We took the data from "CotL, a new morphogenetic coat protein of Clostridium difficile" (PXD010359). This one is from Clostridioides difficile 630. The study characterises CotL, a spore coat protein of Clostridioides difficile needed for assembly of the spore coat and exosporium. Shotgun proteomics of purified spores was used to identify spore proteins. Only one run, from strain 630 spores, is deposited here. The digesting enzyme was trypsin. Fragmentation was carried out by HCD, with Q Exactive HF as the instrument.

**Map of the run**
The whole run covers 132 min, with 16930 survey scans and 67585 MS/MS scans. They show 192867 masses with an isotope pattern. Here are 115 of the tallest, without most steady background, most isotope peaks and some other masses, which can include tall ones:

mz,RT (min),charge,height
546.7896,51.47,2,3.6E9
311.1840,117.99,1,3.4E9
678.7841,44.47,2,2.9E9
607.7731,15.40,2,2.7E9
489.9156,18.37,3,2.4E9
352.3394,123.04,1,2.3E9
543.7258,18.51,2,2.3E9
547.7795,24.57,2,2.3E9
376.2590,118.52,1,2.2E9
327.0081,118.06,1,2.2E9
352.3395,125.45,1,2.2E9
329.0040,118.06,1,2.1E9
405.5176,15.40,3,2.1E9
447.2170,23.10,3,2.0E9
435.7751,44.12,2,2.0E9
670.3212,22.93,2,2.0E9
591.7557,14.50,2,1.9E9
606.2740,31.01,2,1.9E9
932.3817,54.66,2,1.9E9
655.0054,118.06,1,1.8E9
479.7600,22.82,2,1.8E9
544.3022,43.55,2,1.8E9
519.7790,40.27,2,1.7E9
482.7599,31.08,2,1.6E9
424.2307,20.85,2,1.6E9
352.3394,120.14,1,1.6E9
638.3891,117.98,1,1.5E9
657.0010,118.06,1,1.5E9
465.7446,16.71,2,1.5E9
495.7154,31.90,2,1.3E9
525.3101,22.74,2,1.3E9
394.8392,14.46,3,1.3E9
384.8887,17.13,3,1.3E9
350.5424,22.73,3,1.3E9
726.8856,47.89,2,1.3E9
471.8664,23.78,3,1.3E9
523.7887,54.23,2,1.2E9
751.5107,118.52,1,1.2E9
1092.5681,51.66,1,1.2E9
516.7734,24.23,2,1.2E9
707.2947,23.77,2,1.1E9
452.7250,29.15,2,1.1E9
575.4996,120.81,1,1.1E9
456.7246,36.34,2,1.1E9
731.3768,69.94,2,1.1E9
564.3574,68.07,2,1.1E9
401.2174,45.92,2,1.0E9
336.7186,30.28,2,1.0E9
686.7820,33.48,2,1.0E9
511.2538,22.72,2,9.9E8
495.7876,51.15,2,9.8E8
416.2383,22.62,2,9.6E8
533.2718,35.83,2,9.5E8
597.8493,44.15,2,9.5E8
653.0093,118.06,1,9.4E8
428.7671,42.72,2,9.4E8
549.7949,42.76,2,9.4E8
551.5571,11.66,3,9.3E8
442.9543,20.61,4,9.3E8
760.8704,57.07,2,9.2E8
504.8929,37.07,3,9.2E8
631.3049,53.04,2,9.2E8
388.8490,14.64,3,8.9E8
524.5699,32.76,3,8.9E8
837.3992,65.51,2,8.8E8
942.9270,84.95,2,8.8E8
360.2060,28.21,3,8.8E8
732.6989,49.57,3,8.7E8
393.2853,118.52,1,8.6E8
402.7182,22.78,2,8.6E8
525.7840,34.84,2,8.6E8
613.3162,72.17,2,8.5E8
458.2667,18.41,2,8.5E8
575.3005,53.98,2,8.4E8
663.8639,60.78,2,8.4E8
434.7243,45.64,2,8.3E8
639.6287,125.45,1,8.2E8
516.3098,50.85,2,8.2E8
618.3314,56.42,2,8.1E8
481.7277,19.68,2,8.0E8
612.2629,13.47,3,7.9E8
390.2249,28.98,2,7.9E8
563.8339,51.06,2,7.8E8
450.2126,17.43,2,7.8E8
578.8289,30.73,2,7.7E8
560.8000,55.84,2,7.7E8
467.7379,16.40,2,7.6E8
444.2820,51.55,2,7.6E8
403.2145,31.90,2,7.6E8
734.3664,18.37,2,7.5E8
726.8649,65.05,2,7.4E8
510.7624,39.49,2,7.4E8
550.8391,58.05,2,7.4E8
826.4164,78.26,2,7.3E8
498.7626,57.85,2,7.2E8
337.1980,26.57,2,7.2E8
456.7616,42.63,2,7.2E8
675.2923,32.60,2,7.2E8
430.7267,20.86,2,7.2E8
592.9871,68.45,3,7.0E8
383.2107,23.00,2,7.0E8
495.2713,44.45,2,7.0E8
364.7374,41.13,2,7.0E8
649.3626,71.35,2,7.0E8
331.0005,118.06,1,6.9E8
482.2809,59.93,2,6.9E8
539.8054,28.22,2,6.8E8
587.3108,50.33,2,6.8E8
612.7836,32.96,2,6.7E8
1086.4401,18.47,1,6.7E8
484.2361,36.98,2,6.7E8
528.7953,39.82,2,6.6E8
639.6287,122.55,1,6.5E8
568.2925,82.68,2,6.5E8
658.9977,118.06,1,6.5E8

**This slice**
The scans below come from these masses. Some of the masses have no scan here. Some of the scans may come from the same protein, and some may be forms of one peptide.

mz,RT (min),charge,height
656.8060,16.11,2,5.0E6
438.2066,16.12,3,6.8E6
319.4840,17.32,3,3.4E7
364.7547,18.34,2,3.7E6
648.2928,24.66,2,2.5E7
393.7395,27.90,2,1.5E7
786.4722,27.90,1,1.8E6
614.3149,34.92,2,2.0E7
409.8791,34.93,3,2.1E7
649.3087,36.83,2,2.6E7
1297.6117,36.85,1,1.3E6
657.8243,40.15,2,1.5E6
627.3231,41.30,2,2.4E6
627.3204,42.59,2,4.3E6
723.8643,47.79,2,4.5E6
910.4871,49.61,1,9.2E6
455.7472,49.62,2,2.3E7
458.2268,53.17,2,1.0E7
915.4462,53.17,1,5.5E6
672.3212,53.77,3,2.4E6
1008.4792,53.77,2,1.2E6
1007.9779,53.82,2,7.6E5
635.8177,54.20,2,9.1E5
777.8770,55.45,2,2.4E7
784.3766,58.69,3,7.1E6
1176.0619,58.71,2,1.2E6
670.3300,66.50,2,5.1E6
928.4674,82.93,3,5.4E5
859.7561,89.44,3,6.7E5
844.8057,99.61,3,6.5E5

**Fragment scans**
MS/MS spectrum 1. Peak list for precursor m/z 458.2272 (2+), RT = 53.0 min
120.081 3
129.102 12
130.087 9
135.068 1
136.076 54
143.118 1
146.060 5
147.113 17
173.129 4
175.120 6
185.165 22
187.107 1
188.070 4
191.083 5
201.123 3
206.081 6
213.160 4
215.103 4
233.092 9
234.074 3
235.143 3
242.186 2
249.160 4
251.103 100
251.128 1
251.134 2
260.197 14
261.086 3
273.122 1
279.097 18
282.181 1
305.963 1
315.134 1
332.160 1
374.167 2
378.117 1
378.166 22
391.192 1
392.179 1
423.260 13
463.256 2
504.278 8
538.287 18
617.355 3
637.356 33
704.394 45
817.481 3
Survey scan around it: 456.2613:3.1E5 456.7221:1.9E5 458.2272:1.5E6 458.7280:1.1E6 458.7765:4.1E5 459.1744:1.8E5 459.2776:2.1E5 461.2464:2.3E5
Labelled peaks:
- y1 +K, 147.113
- y2 +L, 260.197
- y3 +Y, 423.260
- y4 +D, 538.287
- y5 +V, 637.356
- b2 +DY, 279.097
- b3 +V, 378.166
- y1-H2O, 129.102
- y1-NH3, 130.087
- y2-H2O, 242.186
- b2-H2O, 261.086
- a2, 251.103
- internal VD-CO, 187.107
- internal VD, 215.103
- internal DYL, 392.179
- imm(Y), 136.076
Proposed sequence: DYVDYLK 0.99

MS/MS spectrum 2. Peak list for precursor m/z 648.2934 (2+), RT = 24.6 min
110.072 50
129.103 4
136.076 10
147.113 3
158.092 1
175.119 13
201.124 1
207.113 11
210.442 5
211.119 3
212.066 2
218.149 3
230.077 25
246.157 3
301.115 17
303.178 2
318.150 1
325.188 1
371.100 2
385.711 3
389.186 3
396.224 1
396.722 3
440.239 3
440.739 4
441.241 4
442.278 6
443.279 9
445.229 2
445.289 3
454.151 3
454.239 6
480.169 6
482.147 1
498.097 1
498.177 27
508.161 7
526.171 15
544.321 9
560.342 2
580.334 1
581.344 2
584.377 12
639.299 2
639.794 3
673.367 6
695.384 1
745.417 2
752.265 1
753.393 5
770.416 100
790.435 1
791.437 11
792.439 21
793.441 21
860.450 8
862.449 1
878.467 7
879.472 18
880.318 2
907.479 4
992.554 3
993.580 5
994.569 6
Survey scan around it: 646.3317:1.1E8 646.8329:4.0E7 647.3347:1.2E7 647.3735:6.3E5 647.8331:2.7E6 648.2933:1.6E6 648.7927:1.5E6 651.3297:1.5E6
Labelled peaks:
- y1 +R, 175.119
- y2 +Q, 303.178
- y4 +QL, 544.321
- y5 +E, 673.367
- y6 +P, 770.416
- y6++, 385.711
- y7 +H, 907.479
- y7++, 454.239
- b5, 526.171
- b7 +PE, 752.265
- b8 +Q, 880.318
- y1-NH3, 158.092
- y6-NH3, 753.393
- b4-H2O, 371.100
- b5-H2O, 508.161
- a5, 498.177
- imm(H), 110.072
Proposed sequence: C[Pyro-carbamidomethyl]GSTHPEQLQR 0.70

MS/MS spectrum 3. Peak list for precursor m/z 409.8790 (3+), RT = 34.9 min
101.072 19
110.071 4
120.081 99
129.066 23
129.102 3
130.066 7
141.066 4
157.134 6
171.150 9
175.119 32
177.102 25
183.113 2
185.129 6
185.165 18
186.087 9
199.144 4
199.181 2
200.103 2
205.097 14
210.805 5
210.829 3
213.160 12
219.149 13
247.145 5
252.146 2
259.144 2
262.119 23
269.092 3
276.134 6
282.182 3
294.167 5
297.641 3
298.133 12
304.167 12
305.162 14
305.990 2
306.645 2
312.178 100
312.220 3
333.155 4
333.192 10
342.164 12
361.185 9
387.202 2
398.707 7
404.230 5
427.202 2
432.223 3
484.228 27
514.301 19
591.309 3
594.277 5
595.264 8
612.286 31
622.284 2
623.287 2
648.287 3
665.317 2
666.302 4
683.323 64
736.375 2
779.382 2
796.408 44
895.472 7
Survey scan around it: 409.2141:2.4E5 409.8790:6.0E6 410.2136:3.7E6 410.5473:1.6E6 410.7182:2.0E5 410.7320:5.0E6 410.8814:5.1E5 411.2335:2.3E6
Labelled peaks:
- y1 +R, 175.119
- y2 +H, 312.178
- y3 +D, 427.202
- y4 +G, 484.228
- y5 +Q, 612.286
- y5++, 306.645
- y6 +A, 683.323
- y6++, 342.164
- y7 +L, 796.408
- y7++, 398.707
- y8 +V, 895.472
- b2 +AG, 129.066
- b3 +G, 186.087
- b4 +F, 333.155
- b5 +V, 432.223
- y2-H2O, 294.167
- y3-H2O++, 205.097
- y5-H2O, 594.277
- y5-NH3, 595.264
- y5-H2O++, 297.641
- y5-NH3++, 298.133
- y6-H2O, 665.317
- y6-NH3, 666.302
- y7-NH3, 779.382
- a2, 101.072
- a4, 305.162
- a5, 404.230
- internal LA-CO, 157.134
- internal LA, 185.129
- internal VL-CO, 185.165
- internal AQ, 200.103
- internal VL, 213.160
- internal FV-CO, 219.149
- internal FV, 247.145
- internal GGF, 262.119
- internal GFV, 304.167
- internal GGFV, 361.185
- imm(H), 110.071
- imm(F), 120.081
Proposed sequence: AGGFVLAQGDHR 0.99

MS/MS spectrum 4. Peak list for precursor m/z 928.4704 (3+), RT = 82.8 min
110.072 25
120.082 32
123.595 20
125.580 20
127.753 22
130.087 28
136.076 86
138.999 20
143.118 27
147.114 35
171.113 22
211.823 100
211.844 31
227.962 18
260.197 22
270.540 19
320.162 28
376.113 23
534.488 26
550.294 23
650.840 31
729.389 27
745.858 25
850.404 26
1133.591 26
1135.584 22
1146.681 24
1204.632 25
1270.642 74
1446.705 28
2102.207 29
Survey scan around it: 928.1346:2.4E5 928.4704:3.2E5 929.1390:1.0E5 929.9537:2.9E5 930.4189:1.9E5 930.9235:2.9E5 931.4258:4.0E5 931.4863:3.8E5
Labelled peaks:
- y1 +K, 147.114
- y12++, 650.840
- b2 +AV, 171.113
- b5 +LEH, 550.294
- b8 +NAD, 850.404
- b11 +LGL, 1133.591
- b12 +A, 1204.632
- y1-NH3, 130.087
- a2, 143.118
- imm(H), 110.072
- imm(Y), 136.076
Proposed sequence: AVLEHNADLGLAYDGDADRLIAVNEK isolated at M+1 0.90

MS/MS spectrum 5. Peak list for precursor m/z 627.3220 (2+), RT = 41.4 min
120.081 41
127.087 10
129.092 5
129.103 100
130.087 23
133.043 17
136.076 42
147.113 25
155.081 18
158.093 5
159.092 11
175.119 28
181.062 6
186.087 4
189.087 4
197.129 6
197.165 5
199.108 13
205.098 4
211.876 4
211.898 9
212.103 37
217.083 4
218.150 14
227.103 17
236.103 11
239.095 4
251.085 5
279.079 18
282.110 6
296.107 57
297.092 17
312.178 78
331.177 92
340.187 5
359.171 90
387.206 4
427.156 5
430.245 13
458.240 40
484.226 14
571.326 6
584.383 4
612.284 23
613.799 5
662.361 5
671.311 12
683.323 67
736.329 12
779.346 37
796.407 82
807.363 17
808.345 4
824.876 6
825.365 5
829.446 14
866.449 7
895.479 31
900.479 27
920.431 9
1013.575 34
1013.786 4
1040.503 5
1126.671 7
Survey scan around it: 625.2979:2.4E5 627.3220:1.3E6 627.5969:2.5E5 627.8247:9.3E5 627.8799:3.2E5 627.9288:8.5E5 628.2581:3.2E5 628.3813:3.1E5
Compared with scan 3, this peptide measures about 26.01 Da heavier. Recurring here: that scan's y1, y2, y4, y5, y6, y7 and y8. Shifted by that mass: scan 3's b2 to 155.081, b3 to 212.103, b4 to 359.171, b5 to 458.240.
Labelled peaks:
- y1 +R, 175.119
- y2 +H, 312.178
- y4 +GD, 484.226
- y5 +Q, 612.284
- y6 +A, 683.323
- y7 +L, 796.407
- y8 +V, 895.479
- b2 +[Delta:H(2)C(2)]-AG, 155.081
- b3 +G, 212.103
- b4 +F, 359.171
- b5 +V, 458.240
- b6 +L, 571.326
- y1-NH3, 158.093
- a2, 127.087
- a4, 331.177
- a5, 430.245
- internal QG, 186.087
- internal GF, 205.098
- imm(F), 120.081
Proposed sequence: [Delta:H(2)C(2)]-AGGFVLAQGDHR 0.85

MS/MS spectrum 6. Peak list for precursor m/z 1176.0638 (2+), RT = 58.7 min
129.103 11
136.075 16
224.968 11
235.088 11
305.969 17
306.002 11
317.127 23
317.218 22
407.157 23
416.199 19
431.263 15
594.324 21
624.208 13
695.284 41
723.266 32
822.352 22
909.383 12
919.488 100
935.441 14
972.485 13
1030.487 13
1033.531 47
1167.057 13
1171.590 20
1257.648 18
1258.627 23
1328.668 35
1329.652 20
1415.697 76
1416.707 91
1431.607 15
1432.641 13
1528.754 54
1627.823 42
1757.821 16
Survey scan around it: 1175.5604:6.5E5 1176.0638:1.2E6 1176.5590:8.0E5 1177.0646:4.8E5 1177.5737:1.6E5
Labelled peaks:
- y3 +GIK, 317.218
- y4 +N, 431.263
- y5 +Y, 594.324
- y8 +PVE, 919.488
- y9 +N, 1033.531
- y12 +ASH, 1328.668
- y13 +S, 1415.697
- y14 +I, 1528.754
- y15 +V, 1627.823
- y18++ +C[Carbamidomethyl]GV, 972.485
- b4, 407.157
- b6 +C[Carbamidomethyl]G, 624.208
- b7 +V, 723.266
- b8 +V, 822.352
- b9 +I, 935.441
- b14, 1431.607
- y1-H2O, 129.103
- a7, 695.284
- precursor-NH3++, 1167.057
- internal C[Carbamidomethyl]GV, 317.127
- internal C[Carbamidomethyl]GVV, 416.199
- imm(Y), 136.075
- y13 isotope, 1416.707
Proposed sequence: YGADC[Carbamidomethyl]GVVISASHNPVEYNGIK isolated at M+1 0.99

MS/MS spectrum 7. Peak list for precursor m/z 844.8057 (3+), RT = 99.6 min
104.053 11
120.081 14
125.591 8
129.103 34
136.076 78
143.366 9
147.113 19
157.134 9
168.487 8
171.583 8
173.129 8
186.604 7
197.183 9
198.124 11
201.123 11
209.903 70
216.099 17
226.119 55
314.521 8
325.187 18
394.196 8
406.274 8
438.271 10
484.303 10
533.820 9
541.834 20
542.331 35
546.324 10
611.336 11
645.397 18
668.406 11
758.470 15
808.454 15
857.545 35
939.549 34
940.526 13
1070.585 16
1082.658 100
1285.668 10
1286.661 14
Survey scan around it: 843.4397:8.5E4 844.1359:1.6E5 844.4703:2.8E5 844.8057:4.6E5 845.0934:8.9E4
Labelled peaks:
- y1 +K, 147.113
- y5, 546.324
- y6 +V, 645.397
- y7 +L, 758.470
- y8 +V, 857.545
- y10 +PQ, 1082.658
- y10++, 541.834
- b6, 668.406
- b9 +ASI, 939.549
- b10 +M, 1070.585
- b12 +SQ, 1285.668
- y1-H2O, 129.103
- y9-H2O++, 484.303
- b8-H2O, 808.454
- internal LS-CO, 173.129
- internal PQ-CO, 198.124
- internal LS, 201.123
- internal SQ, 216.099
- internal PQ, 226.119
- internal PQV, 325.187
- internal PQVL, 438.271
- internal PLSEIA, 611.336
- imm(M), 104.053
- imm(Y), 136.076
- y10++ isotope, 542.331
- b12 isotope, 1286.661
Proposed sequence: KPLSEIASIMSQYPQVLVNATIK isolated at M+2 0.45; KPLSELASIMSQYPQVLVNATIK isolated at M+2 0.45
Leucine and isoleucine cannot be told apart here.

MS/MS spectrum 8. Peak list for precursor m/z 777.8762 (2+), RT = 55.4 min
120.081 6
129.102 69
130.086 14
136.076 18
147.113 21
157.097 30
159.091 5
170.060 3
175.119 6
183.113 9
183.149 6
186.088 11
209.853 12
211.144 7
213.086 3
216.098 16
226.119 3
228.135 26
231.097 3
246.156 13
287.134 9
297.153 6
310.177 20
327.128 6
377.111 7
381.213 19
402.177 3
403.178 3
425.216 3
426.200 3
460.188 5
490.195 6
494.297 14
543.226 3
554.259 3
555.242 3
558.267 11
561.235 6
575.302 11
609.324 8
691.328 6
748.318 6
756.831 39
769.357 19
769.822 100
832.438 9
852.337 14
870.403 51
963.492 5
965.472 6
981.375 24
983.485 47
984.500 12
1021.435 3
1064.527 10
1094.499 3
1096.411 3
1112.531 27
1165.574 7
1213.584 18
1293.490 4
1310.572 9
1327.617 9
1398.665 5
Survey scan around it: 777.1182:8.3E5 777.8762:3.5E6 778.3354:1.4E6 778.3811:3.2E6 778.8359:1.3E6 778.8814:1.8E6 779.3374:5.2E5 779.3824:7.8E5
Labelled peaks:
- y1 +K, 147.113
- y2 +Y, 310.177
- y3 +A, 381.213
- y4 +L, 494.297
- y5 +D, 609.324
- y6 +C[Carbamidomethyl], 769.357
- y7 +T, 870.403
- y8 +L, 983.485
- y9 +E, 1112.531
- y10 +T, 1213.584
- y11 +N, 1327.617
- y12 +A, 1398.665
- b2 +GV, 157.097
- b3 +A, 228.135
- y1-NH3, 130.086
- y8-H2O, 965.472
- y12-NH3++, 691.328
- b5-H2O, 425.216
- b5-NH3, 426.200
- b6-H2O, 554.259
- b6-NH3, 555.242
- a2, 129.102
- internal AN, 186.088
- internal TE-H2O, 213.086
- internal NT, 216.098
- internal TE, 231.097
- internal ANT, 287.134
- internal TC[Carbamidomethyl]D, 377.111
- internal C[Carbamidomethyl]DLA, 460.188
- internal LTC[Carbamidomethyl]D, 490.195
- imm(Y), 136.076
Proposed sequence: GVANTELTC[Carbamidomethyl]DLAYK 0.99

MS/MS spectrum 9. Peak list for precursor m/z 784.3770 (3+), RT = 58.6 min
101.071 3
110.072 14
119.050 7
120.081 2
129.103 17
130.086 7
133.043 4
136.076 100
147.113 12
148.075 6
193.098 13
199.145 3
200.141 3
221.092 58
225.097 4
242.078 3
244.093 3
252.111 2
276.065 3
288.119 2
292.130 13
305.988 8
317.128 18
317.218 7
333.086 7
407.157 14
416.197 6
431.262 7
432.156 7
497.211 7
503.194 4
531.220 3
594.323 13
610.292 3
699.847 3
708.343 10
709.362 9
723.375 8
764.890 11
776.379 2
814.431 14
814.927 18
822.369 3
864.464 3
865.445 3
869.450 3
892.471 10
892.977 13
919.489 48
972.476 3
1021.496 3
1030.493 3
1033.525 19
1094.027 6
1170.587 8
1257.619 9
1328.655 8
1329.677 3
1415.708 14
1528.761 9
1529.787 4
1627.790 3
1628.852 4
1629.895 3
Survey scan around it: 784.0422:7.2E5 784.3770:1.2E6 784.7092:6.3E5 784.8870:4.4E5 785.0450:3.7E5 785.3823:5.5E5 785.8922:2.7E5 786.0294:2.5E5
Labelled peaks:
- y1 +K, 147.113
- y3 +GI, 317.218
- y4 +N, 431.262
- y5 +Y, 594.323
- y6 +E, 723.375
- y8 +PV, 919.489
- y9 +N, 1033.525
- y10 +H, 1170.587
- y11 +S, 1257.619
- y12 +A, 1328.655
- y13 +S, 1415.708
- y13++, 708.343
- y14 +I, 1528.761
- y14++, 764.890
- y15++ +V, 814.431
- y17++ +GV, 892.471
- y18++ +C[Carbamidomethyl], 972.476
- y21++ +GAD, 1094.027
- b2 +YG, 221.092
- b3 +A, 292.130
- b4 +D, 407.157
- y1-H2O, 129.103
- y1-NH3, 130.086
- y13-NH3++, 699.847
- y19-NH3++, 1021.496
- a2, 193.098
- internal VV, 199.145
- internal SH, 225.097
- internal GAD, 244.093
- internal HN, 252.111
- internal DC[Carbamidomethyl], 276.065
- internal C[Carbamidomethyl]GV, 317.128
- internal DC[Carbamidomethyl]G, 333.086
- internal C[Carbamidomethyl]GVV, 416.197
- internal DC[Carbamidomethyl]GV, 432.156
- imm(H), 110.072
- imm(C(cam)), 133.043
- imm(Y), 136.076
- y15++ isotope, 814.927
- y17++ isotope, 892.977
Proposed sequence: YGADC[Carbamidomethyl]GVVISASHNPVEYNGIK isolated at M+1 0.99

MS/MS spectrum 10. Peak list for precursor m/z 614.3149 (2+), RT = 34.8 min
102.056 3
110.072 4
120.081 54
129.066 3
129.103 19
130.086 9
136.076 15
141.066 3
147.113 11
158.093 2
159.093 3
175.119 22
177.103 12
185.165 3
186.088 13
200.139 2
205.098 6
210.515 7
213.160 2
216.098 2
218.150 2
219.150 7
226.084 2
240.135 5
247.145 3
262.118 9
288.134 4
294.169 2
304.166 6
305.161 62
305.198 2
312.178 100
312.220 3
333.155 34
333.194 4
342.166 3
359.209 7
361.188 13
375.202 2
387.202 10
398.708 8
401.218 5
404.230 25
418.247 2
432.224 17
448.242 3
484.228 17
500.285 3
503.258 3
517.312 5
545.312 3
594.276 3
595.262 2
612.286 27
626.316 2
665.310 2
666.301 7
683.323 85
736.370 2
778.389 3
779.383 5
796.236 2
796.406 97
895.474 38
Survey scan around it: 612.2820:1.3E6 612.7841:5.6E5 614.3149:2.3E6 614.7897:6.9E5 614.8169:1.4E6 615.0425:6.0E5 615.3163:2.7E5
The same neutral mass as scan 3, at another charge and at about the same time. Recurring here: that scan's y2, y4, y5, y6, y6++, y7, y7++ and y8.
Labelled peaks:
- y1 +R, 175.119
- y2 +H, 312.178
- y4 +GD, 484.228
- y5 +Q, 612.286
- y6 +A, 683.323
- y6++, 342.166
- y7 +L, 796.406
- y7++, 398.708
- y8 +V, 895.474
- y8++, 448.242
- b2 +AG, 129.066
- b3 +G, 186.088
- b4 +F, 333.155
- b5 +V, 432.224
- b6 +L, 545.312
- y2-H2O, 294.169
- y5-H2O, 594.276
- y5-NH3, 595.262
- y6-H2O, 665.310
- y6-NH3, 666.301
- y7-NH3, 779.383
- a3, 158.093
- a4, 305.161
- a5, 404.230
- a6, 517.312
- internal GF-CO, 177.103
- internal VL-CO, 185.165
- internal GF, 205.098
- internal VL, 213.160
- internal FV-CO, 219.150
- internal FV, 247.145
- internal GGF, 262.118
- internal GFV, 304.166
- internal GGFV, 361.188
- imm(H), 110.072
- imm(F), 120.081
Proposed sequence: AGGFVLAQGDHR 0.99

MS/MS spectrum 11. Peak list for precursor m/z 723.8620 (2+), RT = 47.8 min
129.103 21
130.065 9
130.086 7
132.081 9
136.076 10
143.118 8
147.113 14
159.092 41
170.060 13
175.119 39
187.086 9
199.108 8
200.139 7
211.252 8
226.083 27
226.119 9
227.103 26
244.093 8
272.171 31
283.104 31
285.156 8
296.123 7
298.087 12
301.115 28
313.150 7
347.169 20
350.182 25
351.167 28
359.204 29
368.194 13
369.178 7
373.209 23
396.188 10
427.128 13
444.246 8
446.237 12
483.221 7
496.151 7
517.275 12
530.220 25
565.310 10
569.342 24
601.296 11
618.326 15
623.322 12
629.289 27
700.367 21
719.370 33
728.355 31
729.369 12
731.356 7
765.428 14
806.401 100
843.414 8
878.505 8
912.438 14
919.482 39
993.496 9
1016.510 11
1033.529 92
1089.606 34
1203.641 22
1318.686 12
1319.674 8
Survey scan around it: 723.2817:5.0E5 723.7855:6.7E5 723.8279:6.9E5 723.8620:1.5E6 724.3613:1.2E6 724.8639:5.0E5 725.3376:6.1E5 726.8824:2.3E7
Labelled peaks:
- y1 +R, 175.119
- y3 +GD, 347.169
- y4 +V, 446.237
- y5 +A, 517.275
- y6 +T, 618.326
- y7 +T, 719.370
- y8 +S, 806.401
- y9 +L, 919.482
- y10 +N, 1033.529
- y12 +GI, 1203.641
- b2 +EN, 244.093
- b3 +G, 301.115
- b7, 728.355
- y6-NH3, 601.296
- y10-NH3, 1016.510
- b2-H2O, 226.083
- b3-H2O, 283.104
- b4-H2O, 396.188
- b6-H2O, 623.322
- b9-H2O, 912.438
- a7, 700.367
- internal NGI, 285.156
Proposed sequence: ENGINLSTTAVGDR 0.99
Looks chimeric with: RDEEVVWQC[Carbamidomethyl]QNC[Carbamidomethyl]GHVYVGTEAPEK (4+), giving y1 147.113, y3 373.209, y4 444.246, b4 530.220, b5 629.289, y7 731.356, y9 993.496

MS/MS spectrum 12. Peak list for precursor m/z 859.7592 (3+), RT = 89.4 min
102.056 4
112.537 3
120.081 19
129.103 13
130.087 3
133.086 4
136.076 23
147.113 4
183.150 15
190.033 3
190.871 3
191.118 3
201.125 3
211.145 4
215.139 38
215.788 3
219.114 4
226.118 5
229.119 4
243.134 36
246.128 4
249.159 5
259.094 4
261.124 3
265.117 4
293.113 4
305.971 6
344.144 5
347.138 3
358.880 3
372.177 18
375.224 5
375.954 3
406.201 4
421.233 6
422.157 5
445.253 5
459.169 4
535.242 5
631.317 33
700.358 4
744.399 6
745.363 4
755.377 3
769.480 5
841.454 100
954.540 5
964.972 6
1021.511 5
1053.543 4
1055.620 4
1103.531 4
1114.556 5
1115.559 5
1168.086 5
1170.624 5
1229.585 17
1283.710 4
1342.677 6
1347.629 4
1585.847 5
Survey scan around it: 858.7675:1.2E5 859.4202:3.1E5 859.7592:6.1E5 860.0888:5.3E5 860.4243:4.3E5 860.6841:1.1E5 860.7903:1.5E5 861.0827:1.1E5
Labelled peaks:
- y4, 445.253
- y6 +GE, 631.317
- y7 +I, 744.399
- y8 +P, 841.454
- y8++, 421.233
- y9 +L, 954.540
- y10 +C[Carbamidomethyl], 1114.556
- y11 +D, 1229.585
- y12 +I, 1342.677
- y17++, 964.972
- y18++ +I, 1021.511
- b2 +IE, 243.134
- b3 +E, 372.177
- b4 +Y, 535.242
- a2, 215.139
- internal LP-CO, 183.150
- internal ID-CO, 201.125
- internal LP, 211.145
- internal ID, 229.119
- internal EE, 259.094
- internal EY-CO, 265.117
- internal EY, 293.113
- internal IDD, 344.144
- internal EEY, 422.157
- internal DDID, 459.169
- imm(E), 102.056
- imm(Y), 136.076
- y10 isotope, 1115.559
Proposed sequence: IEEYIDDIDKIDC[Carbamidomethyl]LPIGENVGR isolated at M+1 0.99

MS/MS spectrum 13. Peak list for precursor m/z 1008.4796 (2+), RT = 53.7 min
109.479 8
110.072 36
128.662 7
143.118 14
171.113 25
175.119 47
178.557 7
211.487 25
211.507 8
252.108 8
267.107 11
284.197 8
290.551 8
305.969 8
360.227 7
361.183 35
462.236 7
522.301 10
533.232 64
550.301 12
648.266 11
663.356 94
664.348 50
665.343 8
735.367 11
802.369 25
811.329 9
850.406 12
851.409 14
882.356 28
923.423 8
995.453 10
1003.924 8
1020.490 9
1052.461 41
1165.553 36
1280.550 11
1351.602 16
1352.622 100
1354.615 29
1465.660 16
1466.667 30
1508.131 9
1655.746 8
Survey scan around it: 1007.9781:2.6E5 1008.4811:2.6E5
Labelled peaks:
- y1 +R, 175.119
- y3 +AD, 361.183
- y5 +GD, 533.232
- y6 +D, 648.266
- y7 +Y, 811.329
- y8 +A, 882.356
- y9 +L, 995.453
- y10 +G, 1052.461
- y11 +L, 1165.553
- y12 +D, 1280.550
- y13 +A, 1351.602
- y14 +N, 1465.660
- b2 +AV, 171.113
- b3 +L, 284.197
- b5 +EH, 550.301
- b6 +N, 664.348
- b7 +A, 735.367
- b8 +D, 850.406
- b10 +LG, 1020.490
- a2, 143.118
- a5, 522.301
- internal HN, 252.108
- internal EH, 267.107
- imm(H), 110.072
- b8 isotope, 851.409
- y14 isotope, 1466.667
Proposed sequence: AVLEHNADLGLAYDGDADR isolated at M+1 0.99

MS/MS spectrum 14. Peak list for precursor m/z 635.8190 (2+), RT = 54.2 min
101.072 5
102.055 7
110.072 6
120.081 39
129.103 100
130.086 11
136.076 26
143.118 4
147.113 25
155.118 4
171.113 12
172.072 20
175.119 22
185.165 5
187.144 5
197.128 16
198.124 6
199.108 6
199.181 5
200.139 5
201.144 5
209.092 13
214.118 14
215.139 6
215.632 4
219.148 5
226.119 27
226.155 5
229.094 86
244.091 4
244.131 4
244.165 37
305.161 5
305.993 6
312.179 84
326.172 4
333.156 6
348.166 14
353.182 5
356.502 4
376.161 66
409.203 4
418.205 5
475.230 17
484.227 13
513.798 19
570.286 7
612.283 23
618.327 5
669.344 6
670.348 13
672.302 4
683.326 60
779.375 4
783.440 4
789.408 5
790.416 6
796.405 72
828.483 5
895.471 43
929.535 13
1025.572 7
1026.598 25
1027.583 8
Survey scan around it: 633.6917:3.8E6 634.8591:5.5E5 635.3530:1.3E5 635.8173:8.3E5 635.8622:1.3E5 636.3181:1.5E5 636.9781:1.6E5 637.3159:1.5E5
Compared with scan 10, the neutral mass is about 43.01 Da heavier. The peaks in common include that scan's y1, y2, y4, y5, y6, y7 and y8. Shifted by that mass: that scan's b2 to 172.072, b3 to 229.094, b4 to 376.161, b5 to 475.230.
Labelled peaks:
- y1 +R, 175.119
- y2 +H, 312.179
- y4 +GD, 484.227
- y5 +Q, 612.283
- y6 +A, 683.326
- y7 +L, 796.405
- y8 +V, 895.471
- b2 +[Carbamyl]-AG, 172.072
- b3 +G, 229.094
- b4 +F, 376.161
- b5 +V, 475.230
- y6-H2O++, 333.156
- y7-NH3, 779.375
- y11-NH3++, 570.286
- a4, 348.166
- imm(Q), 101.072
- imm(H), 110.072
- imm(F), 120.081
Proposed sequence: [Carbamyl]-AGGFVLAQGDHR 0.85

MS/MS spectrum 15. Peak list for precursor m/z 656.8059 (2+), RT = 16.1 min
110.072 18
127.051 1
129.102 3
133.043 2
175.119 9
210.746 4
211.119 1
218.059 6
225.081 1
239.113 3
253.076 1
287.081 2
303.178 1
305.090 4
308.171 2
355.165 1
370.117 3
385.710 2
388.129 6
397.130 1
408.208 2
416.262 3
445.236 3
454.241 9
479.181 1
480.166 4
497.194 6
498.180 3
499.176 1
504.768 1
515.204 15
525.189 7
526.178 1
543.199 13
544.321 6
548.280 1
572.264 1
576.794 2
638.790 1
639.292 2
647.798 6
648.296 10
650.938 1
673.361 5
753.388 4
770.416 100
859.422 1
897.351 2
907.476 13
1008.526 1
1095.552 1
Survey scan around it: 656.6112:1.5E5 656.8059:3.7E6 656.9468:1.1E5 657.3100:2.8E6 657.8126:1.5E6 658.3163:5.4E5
Labelled peaks:
- y1 +R, 175.119
- y2 +Q, 303.178
- y3 +L, 416.262
- y4 +Q, 544.321
- y5 +E, 673.361
- y6 +P, 770.416
- y6++, 385.710
- y7 +H, 907.476
- y7++, 454.241
- y8 +T, 1008.526
- y8++, 504.768
- y9 +S, 1095.552
- y9++, 548.280
- y10++ +G, 576.794
- b2 +C[Carbamidomethyl]G, 218.059
- b3 +S, 305.090
- b5 +TH, 543.199
- b8 +PEQ, 897.351
- y6-NH3, 753.388
- y7-H2O++, 445.236
- b3-H2O, 287.081
- b4-H2O, 388.129
- b5-H2O, 525.189
- a1, 133.043
- a5, 515.204
- precursor-H2O++, 647.798
- precursor-NH3++, 648.296
- internal TH-CO, 211.119
- internal TH, 239.113
- imm(H), 110.072
Proposed sequence: C[Carbamidomethyl]GSTHPEQLQR 0.99

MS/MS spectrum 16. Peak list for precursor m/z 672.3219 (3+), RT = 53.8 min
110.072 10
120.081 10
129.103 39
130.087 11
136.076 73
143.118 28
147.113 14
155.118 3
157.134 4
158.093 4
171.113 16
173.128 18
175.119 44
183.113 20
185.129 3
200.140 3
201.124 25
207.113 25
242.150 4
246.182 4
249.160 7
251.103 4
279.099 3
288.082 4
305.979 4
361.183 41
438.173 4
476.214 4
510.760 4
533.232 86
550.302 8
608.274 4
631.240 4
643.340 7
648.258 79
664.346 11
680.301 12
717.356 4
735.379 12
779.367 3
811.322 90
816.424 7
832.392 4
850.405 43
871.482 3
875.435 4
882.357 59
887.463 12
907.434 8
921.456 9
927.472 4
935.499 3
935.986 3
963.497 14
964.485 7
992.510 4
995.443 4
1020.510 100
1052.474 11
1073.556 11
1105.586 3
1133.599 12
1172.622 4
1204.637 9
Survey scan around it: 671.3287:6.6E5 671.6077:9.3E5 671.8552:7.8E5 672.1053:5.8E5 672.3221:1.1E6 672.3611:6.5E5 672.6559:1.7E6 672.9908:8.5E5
Labelled peaks:
- y1 +R, 175.119
- y3 +AD, 361.183
- y4 +D, 476.214
- y5 +G, 533.232
- y6 +D, 648.258
- y7 +Y, 811.322
- y8 +A, 882.357
- y9 +L, 995.443
- y10 +G, 1052.474
- b2 +AV, 171.113
- b5 +LEH, 550.302
- b6 +N, 664.346
- b7 +A, 735.379
- b8 +D, 850.405
- b9 +L, 963.497
- b10 +G, 1020.510
- b10++, 510.760
- b11 +L, 1133.599
- b12 +A, 1204.637
- y1-NH3, 158.093
- y6-NH3, 631.240
- b8-H2O, 832.392
- a2, 143.118
- a9, 935.499
- a10, 992.510
- internal LA-CO, 157.134
- internal LA, 185.129
- internal GLA, 242.150
- internal YD-CO, 251.103
- internal YD, 279.099
- internal DGD, 288.082
- internal HNAD, 438.173
- imm(H), 110.072
- imm(Y), 136.076
Proposed sequence: AVLEHNADLGLAYDGDADR 0.99

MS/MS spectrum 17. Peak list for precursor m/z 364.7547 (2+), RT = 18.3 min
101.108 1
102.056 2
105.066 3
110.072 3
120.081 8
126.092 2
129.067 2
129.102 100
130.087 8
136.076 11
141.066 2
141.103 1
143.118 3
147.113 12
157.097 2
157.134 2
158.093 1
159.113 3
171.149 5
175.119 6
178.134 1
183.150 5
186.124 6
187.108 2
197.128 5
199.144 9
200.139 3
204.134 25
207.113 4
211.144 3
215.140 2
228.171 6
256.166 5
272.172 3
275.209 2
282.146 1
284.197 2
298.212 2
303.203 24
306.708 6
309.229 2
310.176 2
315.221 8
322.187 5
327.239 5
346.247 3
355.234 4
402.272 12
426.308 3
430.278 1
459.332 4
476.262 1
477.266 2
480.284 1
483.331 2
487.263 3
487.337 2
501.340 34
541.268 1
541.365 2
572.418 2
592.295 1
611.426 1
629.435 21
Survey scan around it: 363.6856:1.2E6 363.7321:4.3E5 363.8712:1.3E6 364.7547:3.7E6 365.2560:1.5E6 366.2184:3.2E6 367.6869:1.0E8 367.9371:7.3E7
Labelled peaks:
- y1 +K, 147.113
- y2 +G, 204.134
- y3 +V, 303.203
- y4 +V, 402.272
- y5 +V, 501.340
- y6 +K, 629.435
- y6++, 315.221
- b2 +VK, 228.171
- b3 +V, 327.239
- b4 +V, 426.308
- y1-H2O, 129.102
- y1-NH3, 130.087
- y2-H2O, 186.124
- y2-NH3, 187.108
- y6-NH3++, 306.708
- b2-NH3, 211.144
- b3-H2O, 309.229
- internal VG, 157.097
- internal VV-CO, 171.149
- internal VV, 199.144
- internal VVG, 256.166
- internal VVV, 298.212
- internal VVVG, 355.234
- imm(K), 101.108
Proposed sequence: VKVVVGK 0.99

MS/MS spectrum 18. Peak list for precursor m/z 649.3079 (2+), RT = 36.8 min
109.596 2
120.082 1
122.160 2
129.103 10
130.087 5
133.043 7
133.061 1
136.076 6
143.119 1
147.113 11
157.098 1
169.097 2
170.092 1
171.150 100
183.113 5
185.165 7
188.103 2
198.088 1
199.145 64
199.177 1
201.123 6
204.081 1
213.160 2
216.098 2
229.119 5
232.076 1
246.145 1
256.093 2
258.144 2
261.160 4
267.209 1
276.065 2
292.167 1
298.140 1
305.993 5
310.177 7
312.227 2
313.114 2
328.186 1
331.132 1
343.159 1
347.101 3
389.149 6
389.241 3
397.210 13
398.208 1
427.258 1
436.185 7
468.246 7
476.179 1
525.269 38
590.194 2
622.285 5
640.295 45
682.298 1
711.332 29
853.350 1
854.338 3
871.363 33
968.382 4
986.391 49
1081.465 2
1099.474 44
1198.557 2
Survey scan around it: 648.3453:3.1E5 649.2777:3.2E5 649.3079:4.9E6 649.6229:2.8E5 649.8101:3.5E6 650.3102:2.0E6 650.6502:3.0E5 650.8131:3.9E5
Labelled peaks:
- y1 +K, 147.113
- y2 +Y, 310.177
- y3 +S, 397.210
- y4 +A, 468.246
- y5 +G, 525.269
- y6 +N[Deamidated], 640.295
- y7 +A, 711.332
- y8 +C[Carbamidomethyl], 871.363
- y8++, 436.185
- y9 +D, 986.391
- y10 +L, 1099.474
- b2 +VV, 199.145
- b3 +L, 312.227
- b4 +D, 427.258
- y1-H2O, 129.103
- y1-NH3, 130.087
- y2-H2O, 292.167
- y6-H2O, 622.285
- y8-H2O, 853.350
- y8-NH3, 854.338
- y9-H2O, 968.382
- y10-H2O, 1081.465
- a2, 171.150
- internal VL-CO, 185.165
- internal GAS-H2O, 198.088
- internal LD-CO, 201.123
- internal C[Carbamidomethyl]A-CO, 204.081
- internal VL, 213.160
- internal GAS, 216.098
- internal LD, 229.119
- internal C[Carbamidomethyl]A, 232.076
- internal DC[Carbamidomethyl], 276.065
- internal VLD, 328.186
- internal DC[Carbamidomethyl]A, 347.101
- internal LDC[Carbamidomethyl], 389.149
- imm(C(cam)), 133.043
- imm(Y), 136.076
Proposed sequence: VVLDC[Carbamidomethyl]AN[Deamidated]GASYK 0.99

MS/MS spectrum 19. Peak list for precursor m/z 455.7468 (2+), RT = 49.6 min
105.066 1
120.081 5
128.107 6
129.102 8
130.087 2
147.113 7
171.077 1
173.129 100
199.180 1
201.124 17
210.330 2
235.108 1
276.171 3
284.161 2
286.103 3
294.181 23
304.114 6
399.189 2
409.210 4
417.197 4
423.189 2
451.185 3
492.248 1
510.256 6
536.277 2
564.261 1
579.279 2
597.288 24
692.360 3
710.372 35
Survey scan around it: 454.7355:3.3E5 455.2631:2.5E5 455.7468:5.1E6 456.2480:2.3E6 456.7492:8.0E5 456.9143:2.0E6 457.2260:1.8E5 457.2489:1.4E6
Labelled peaks:
- y1 +K, 147.113
- y2 +F, 294.181
- y3 +D, 409.210
- y4 +T, 510.256
- y5 +S, 597.288
- y6 +I, 710.372
- b2 +SI, 201.124
- y1-H2O, 129.102
- y1-NH3, 130.087
- y2-H2O, 276.171
- y4-H2O, 492.248
- y5-H2O, 579.279
- y6-H2O, 692.360
- a2, 173.129
- internal STD-H2O, 286.103
- internal STD, 304.114
- internal ISTD, 417.197
- internal STDF, 451.185
- imm(F), 120.081
Proposed sequence: SIISTDFK 0.99

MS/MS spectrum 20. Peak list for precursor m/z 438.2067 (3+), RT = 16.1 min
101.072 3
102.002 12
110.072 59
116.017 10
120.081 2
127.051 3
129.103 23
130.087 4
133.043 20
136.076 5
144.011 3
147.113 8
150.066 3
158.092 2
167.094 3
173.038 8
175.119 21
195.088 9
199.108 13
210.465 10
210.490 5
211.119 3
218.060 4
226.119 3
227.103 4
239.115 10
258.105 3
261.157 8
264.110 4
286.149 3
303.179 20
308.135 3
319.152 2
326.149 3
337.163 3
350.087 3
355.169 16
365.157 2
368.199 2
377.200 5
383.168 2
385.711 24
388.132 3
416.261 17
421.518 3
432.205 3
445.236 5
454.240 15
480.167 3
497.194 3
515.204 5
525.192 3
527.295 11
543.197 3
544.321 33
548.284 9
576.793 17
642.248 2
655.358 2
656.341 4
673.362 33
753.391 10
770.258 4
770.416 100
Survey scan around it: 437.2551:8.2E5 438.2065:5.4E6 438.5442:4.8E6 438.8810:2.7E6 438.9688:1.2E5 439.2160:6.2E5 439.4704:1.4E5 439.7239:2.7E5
The same neutral mass as scan 15, in a different charge state and at about the same time. Shared peaks include that scan's y3, y4, y5, y6, y6++, y7++, y9++ and y10++.
Labelled peaks:
- y1 +R, 175.119
- y2 +Q, 303.179
- y3 +L, 416.261
- y4 +Q, 544.321
- y5 +E, 673.362
- y6 +P, 770.416
- y6++, 385.711
- y7++ +H, 454.240
- y9++ +ST, 548.284
- y10++ +G, 576.793
- b2 +C[Carbamidomethyl]G, 218.060
- b5 +STH, 543.197
- y1-NH3, 158.092
- y2-NH3, 286.149
- y4-NH3, 527.295
- y5-H2O, 655.358
- y5-NH3, 656.341
- y6-NH3, 753.391
- y6-NH3++, 377.200
- y7-H2O++, 445.236
- b4-H2O, 388.132
- b5-H2O, 525.192
- a1, 133.043
- a5, 515.204
- precursor-H2O+++, 432.205
- internal PE-CO, 199.108
- internal TH-CO, 211.119
- internal PE, 227.103
- internal TH, 239.115
- internal STH-H2O, 308.135
- internal STH, 326.149
- internal GSTH, 383.168
- imm(Q), 101.072
- imm(H), 110.072
Proposed sequence: C[Carbamidomethyl]GSTHPEQLQR 0.99

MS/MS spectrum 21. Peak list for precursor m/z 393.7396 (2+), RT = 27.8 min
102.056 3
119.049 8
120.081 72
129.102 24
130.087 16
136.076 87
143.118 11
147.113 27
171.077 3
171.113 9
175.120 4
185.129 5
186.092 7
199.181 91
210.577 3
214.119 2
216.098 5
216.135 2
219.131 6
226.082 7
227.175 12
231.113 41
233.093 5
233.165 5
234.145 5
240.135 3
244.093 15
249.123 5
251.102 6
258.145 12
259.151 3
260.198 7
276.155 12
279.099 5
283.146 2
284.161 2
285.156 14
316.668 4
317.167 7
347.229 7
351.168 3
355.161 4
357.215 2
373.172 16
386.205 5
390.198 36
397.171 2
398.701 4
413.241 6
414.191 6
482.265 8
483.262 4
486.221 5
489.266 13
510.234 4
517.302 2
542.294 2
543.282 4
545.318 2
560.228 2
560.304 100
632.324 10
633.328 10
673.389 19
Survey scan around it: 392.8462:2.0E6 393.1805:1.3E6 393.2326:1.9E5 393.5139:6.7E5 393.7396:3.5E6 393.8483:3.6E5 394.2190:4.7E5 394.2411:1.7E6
Labelled peaks:
- y1 +K, 147.113
- y2 +E, 276.155
- y3 +N, 390.198
- y4 +V, 489.266
- y5 +A, 560.304
- y6 +I, 673.389
- b2 +LI, 227.175
- y1-H2O, 129.102
- y1-NH3, 130.087
- y2-H2O, 258.145
- y3-NH3, 373.172
- y5-H2O, 542.294
- y5-NH3, 543.282
- a2, 199.181
- internal AV-CO, 143.118
- internal AV, 171.113
- internal IA, 185.129
- internal VN, 214.119
- internal NE-CO, 216.098
- internal NE-H2O, 226.082
- internal NE, 244.093
- internal AVN, 285.156
- imm(E), 102.056
Proposed sequence: LIAVNEK 0.99

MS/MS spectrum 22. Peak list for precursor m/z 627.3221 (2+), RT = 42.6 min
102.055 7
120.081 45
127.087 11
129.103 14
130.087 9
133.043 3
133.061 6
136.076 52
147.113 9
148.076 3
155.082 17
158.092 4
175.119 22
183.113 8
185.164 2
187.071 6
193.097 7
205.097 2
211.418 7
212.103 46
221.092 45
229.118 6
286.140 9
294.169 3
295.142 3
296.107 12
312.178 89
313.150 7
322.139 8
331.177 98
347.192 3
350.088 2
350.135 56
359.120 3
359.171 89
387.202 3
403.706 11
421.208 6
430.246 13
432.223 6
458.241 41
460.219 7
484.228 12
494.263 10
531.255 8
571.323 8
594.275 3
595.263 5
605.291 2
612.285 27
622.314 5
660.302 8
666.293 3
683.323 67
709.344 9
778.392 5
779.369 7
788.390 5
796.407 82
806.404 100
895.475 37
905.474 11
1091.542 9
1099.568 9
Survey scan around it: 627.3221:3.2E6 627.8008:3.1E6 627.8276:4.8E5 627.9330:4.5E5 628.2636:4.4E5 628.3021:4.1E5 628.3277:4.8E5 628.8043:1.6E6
Same precursor as scan 5. The peaks in common include scan 5's b6, y1, y2, y4, y5, y6, y7 and y8.
Labelled peaks:
- y1 +R, 175.119
- y2 +H, 312.178
- y4 +GD, 484.228
- y5 +Q, 612.285
- y6 +A, 683.323
- y7 +L, 796.407
- y8 +V, 895.475
- y10 +GF, 1099.568
- b2 +[Delta:H(2)C(2)]-AG, 155.082
- b3 +G, 212.103
- b4 +F, 359.171
- b5 +V, 458.241
- b6 +L, 571.323
- y1-NH3, 158.092
- y2-H2O, 294.169
- y5-H2O, 594.275
- y5-NH3, 595.263
- y6-NH3, 666.293
- y7-H2O, 778.392
- a2, 127.087
- a4, 331.177
- a5, 430.246
- internal GF, 205.097
- imm(F), 120.081
Proposed sequence: [Delta:H(2)C(2)]-AGGFVLAQGDHR 0.90

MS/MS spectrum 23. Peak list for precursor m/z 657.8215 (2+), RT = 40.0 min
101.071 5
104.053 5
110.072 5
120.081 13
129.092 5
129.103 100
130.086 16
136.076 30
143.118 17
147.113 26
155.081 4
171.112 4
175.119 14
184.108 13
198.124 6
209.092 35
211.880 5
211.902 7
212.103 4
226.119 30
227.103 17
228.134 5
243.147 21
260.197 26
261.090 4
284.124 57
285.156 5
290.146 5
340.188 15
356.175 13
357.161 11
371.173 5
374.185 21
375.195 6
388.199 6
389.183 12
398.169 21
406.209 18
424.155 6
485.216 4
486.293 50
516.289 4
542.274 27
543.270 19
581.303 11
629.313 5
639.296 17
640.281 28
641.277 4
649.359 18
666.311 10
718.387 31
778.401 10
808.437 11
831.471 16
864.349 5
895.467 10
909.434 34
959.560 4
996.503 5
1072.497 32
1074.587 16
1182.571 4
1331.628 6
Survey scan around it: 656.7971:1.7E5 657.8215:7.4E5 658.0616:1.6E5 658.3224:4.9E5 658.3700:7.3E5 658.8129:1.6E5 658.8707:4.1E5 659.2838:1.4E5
Labelled peaks:
- y1 +K, 147.113
- y2 +I, 260.197
- y4 +PE, 486.293
- y5 +Y, 649.359
- y6 +E, 778.401
- y7 +M, 909.434
- y8 +Y, 1072.497
- b2 +NK, 243.147
- b3 +Y, 406.209
- y1-H2O, 129.103
- y1-NH3, 130.086
- y9-H2O, 1182.571
- b2-NH3, 226.119
- b3-H2O, 388.199
- b3-NH3, 389.183
- internal PEI, 340.188
- internal YME, 424.155
- imm(M), 104.053
- imm(Y), 136.076
Proposed sequence: NKYMEYPEIK 0.99

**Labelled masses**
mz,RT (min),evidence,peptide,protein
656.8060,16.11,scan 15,C[Carbamidomethyl]GSTHPEQLQR,glmM
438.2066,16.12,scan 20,C[Carbamidomethyl]GSTHPEQLQR,glmM
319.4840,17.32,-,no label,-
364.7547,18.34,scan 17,VKVVVGK,glmM
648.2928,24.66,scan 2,C[Pyro-carbamidomethyl]GSTHPEQLQR (uncertain),"glmM, if the peptide is right"
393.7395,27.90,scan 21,LIAVNEK,glmM
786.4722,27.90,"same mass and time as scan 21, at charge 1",LIAVNEK,glmM
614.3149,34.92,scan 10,AGGFVLAQGDHR,glmM
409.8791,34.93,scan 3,AGGFVLAQGDHR,glmM
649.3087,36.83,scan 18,VVLDC[Carbamidomethyl]AN[Deamidated]GASYK,glmM
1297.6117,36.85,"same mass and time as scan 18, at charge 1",VVLDC[Carbamidomethyl]AN[Deamidated]GASYK,glmM
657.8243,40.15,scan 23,NKYMEYPEIK,glmM
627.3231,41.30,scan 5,[Delta:H(2)C(2)]-AGGFVLAQGDHR,glmM
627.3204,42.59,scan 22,[Delta:H(2)C(2)]-AGGFVLAQGDHR,glmM
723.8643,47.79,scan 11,ENGINLSTTAVGDR,glmM
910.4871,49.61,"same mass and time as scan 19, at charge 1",SIISTDFK,glmM
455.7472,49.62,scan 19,SIISTDFK,glmM
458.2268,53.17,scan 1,DYVDYLK,glmM
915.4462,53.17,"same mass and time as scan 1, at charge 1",DYVDYLK,glmM
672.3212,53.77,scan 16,AVLEHNADLGLAYDGDADR,glmM
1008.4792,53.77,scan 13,AVLEHNADLGLAYDGDADR isolated at M+1,glmM
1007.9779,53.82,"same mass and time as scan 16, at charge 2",AVLEHNADLGLAYDGDADR,glmM
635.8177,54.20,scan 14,[Carbamyl]-AGGFVLAQGDHR,glmM
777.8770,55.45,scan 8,GVANTELTC[Carbamidomethyl]DLAYK,glmM
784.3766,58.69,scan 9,YGADC[Carbamidomethyl]GVVISASHNPVEYNGIK isolated at M+1,glmM
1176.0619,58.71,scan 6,YGADC[Carbamidomethyl]GVVISASHNPVEYNGIK isolated at M+1,glmM
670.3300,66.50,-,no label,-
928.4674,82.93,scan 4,AVLEHNADLGLAYDGDADRLIAVNEK isolated at M+1,glmM
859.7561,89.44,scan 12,IEEYIDDIDKIDC[Carbamidomethyl]LPIGENVGR isolated at M+1,glmM
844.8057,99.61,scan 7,KPLSEIASIMSQYPQVLVNATIK isolated at M+2 (I or L uncertain),glmM

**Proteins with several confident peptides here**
- Scans 1, 3, 4, 5, 6, 7, 8, 9, 10, 11, 12, 13, 14, 15, 16, 17, 18, 19, 20, 21, 22 and 23: 15 peptides of Phosphoglucosamine mutase (glmM, Q18CL0). These scans cover residues 12-25, 29-47, 89-110, 127-148, 158-172, 176-187, 216-252, 296-309, 357-379 and 384-393 of its 448 residues. Scan 2 may belong here too.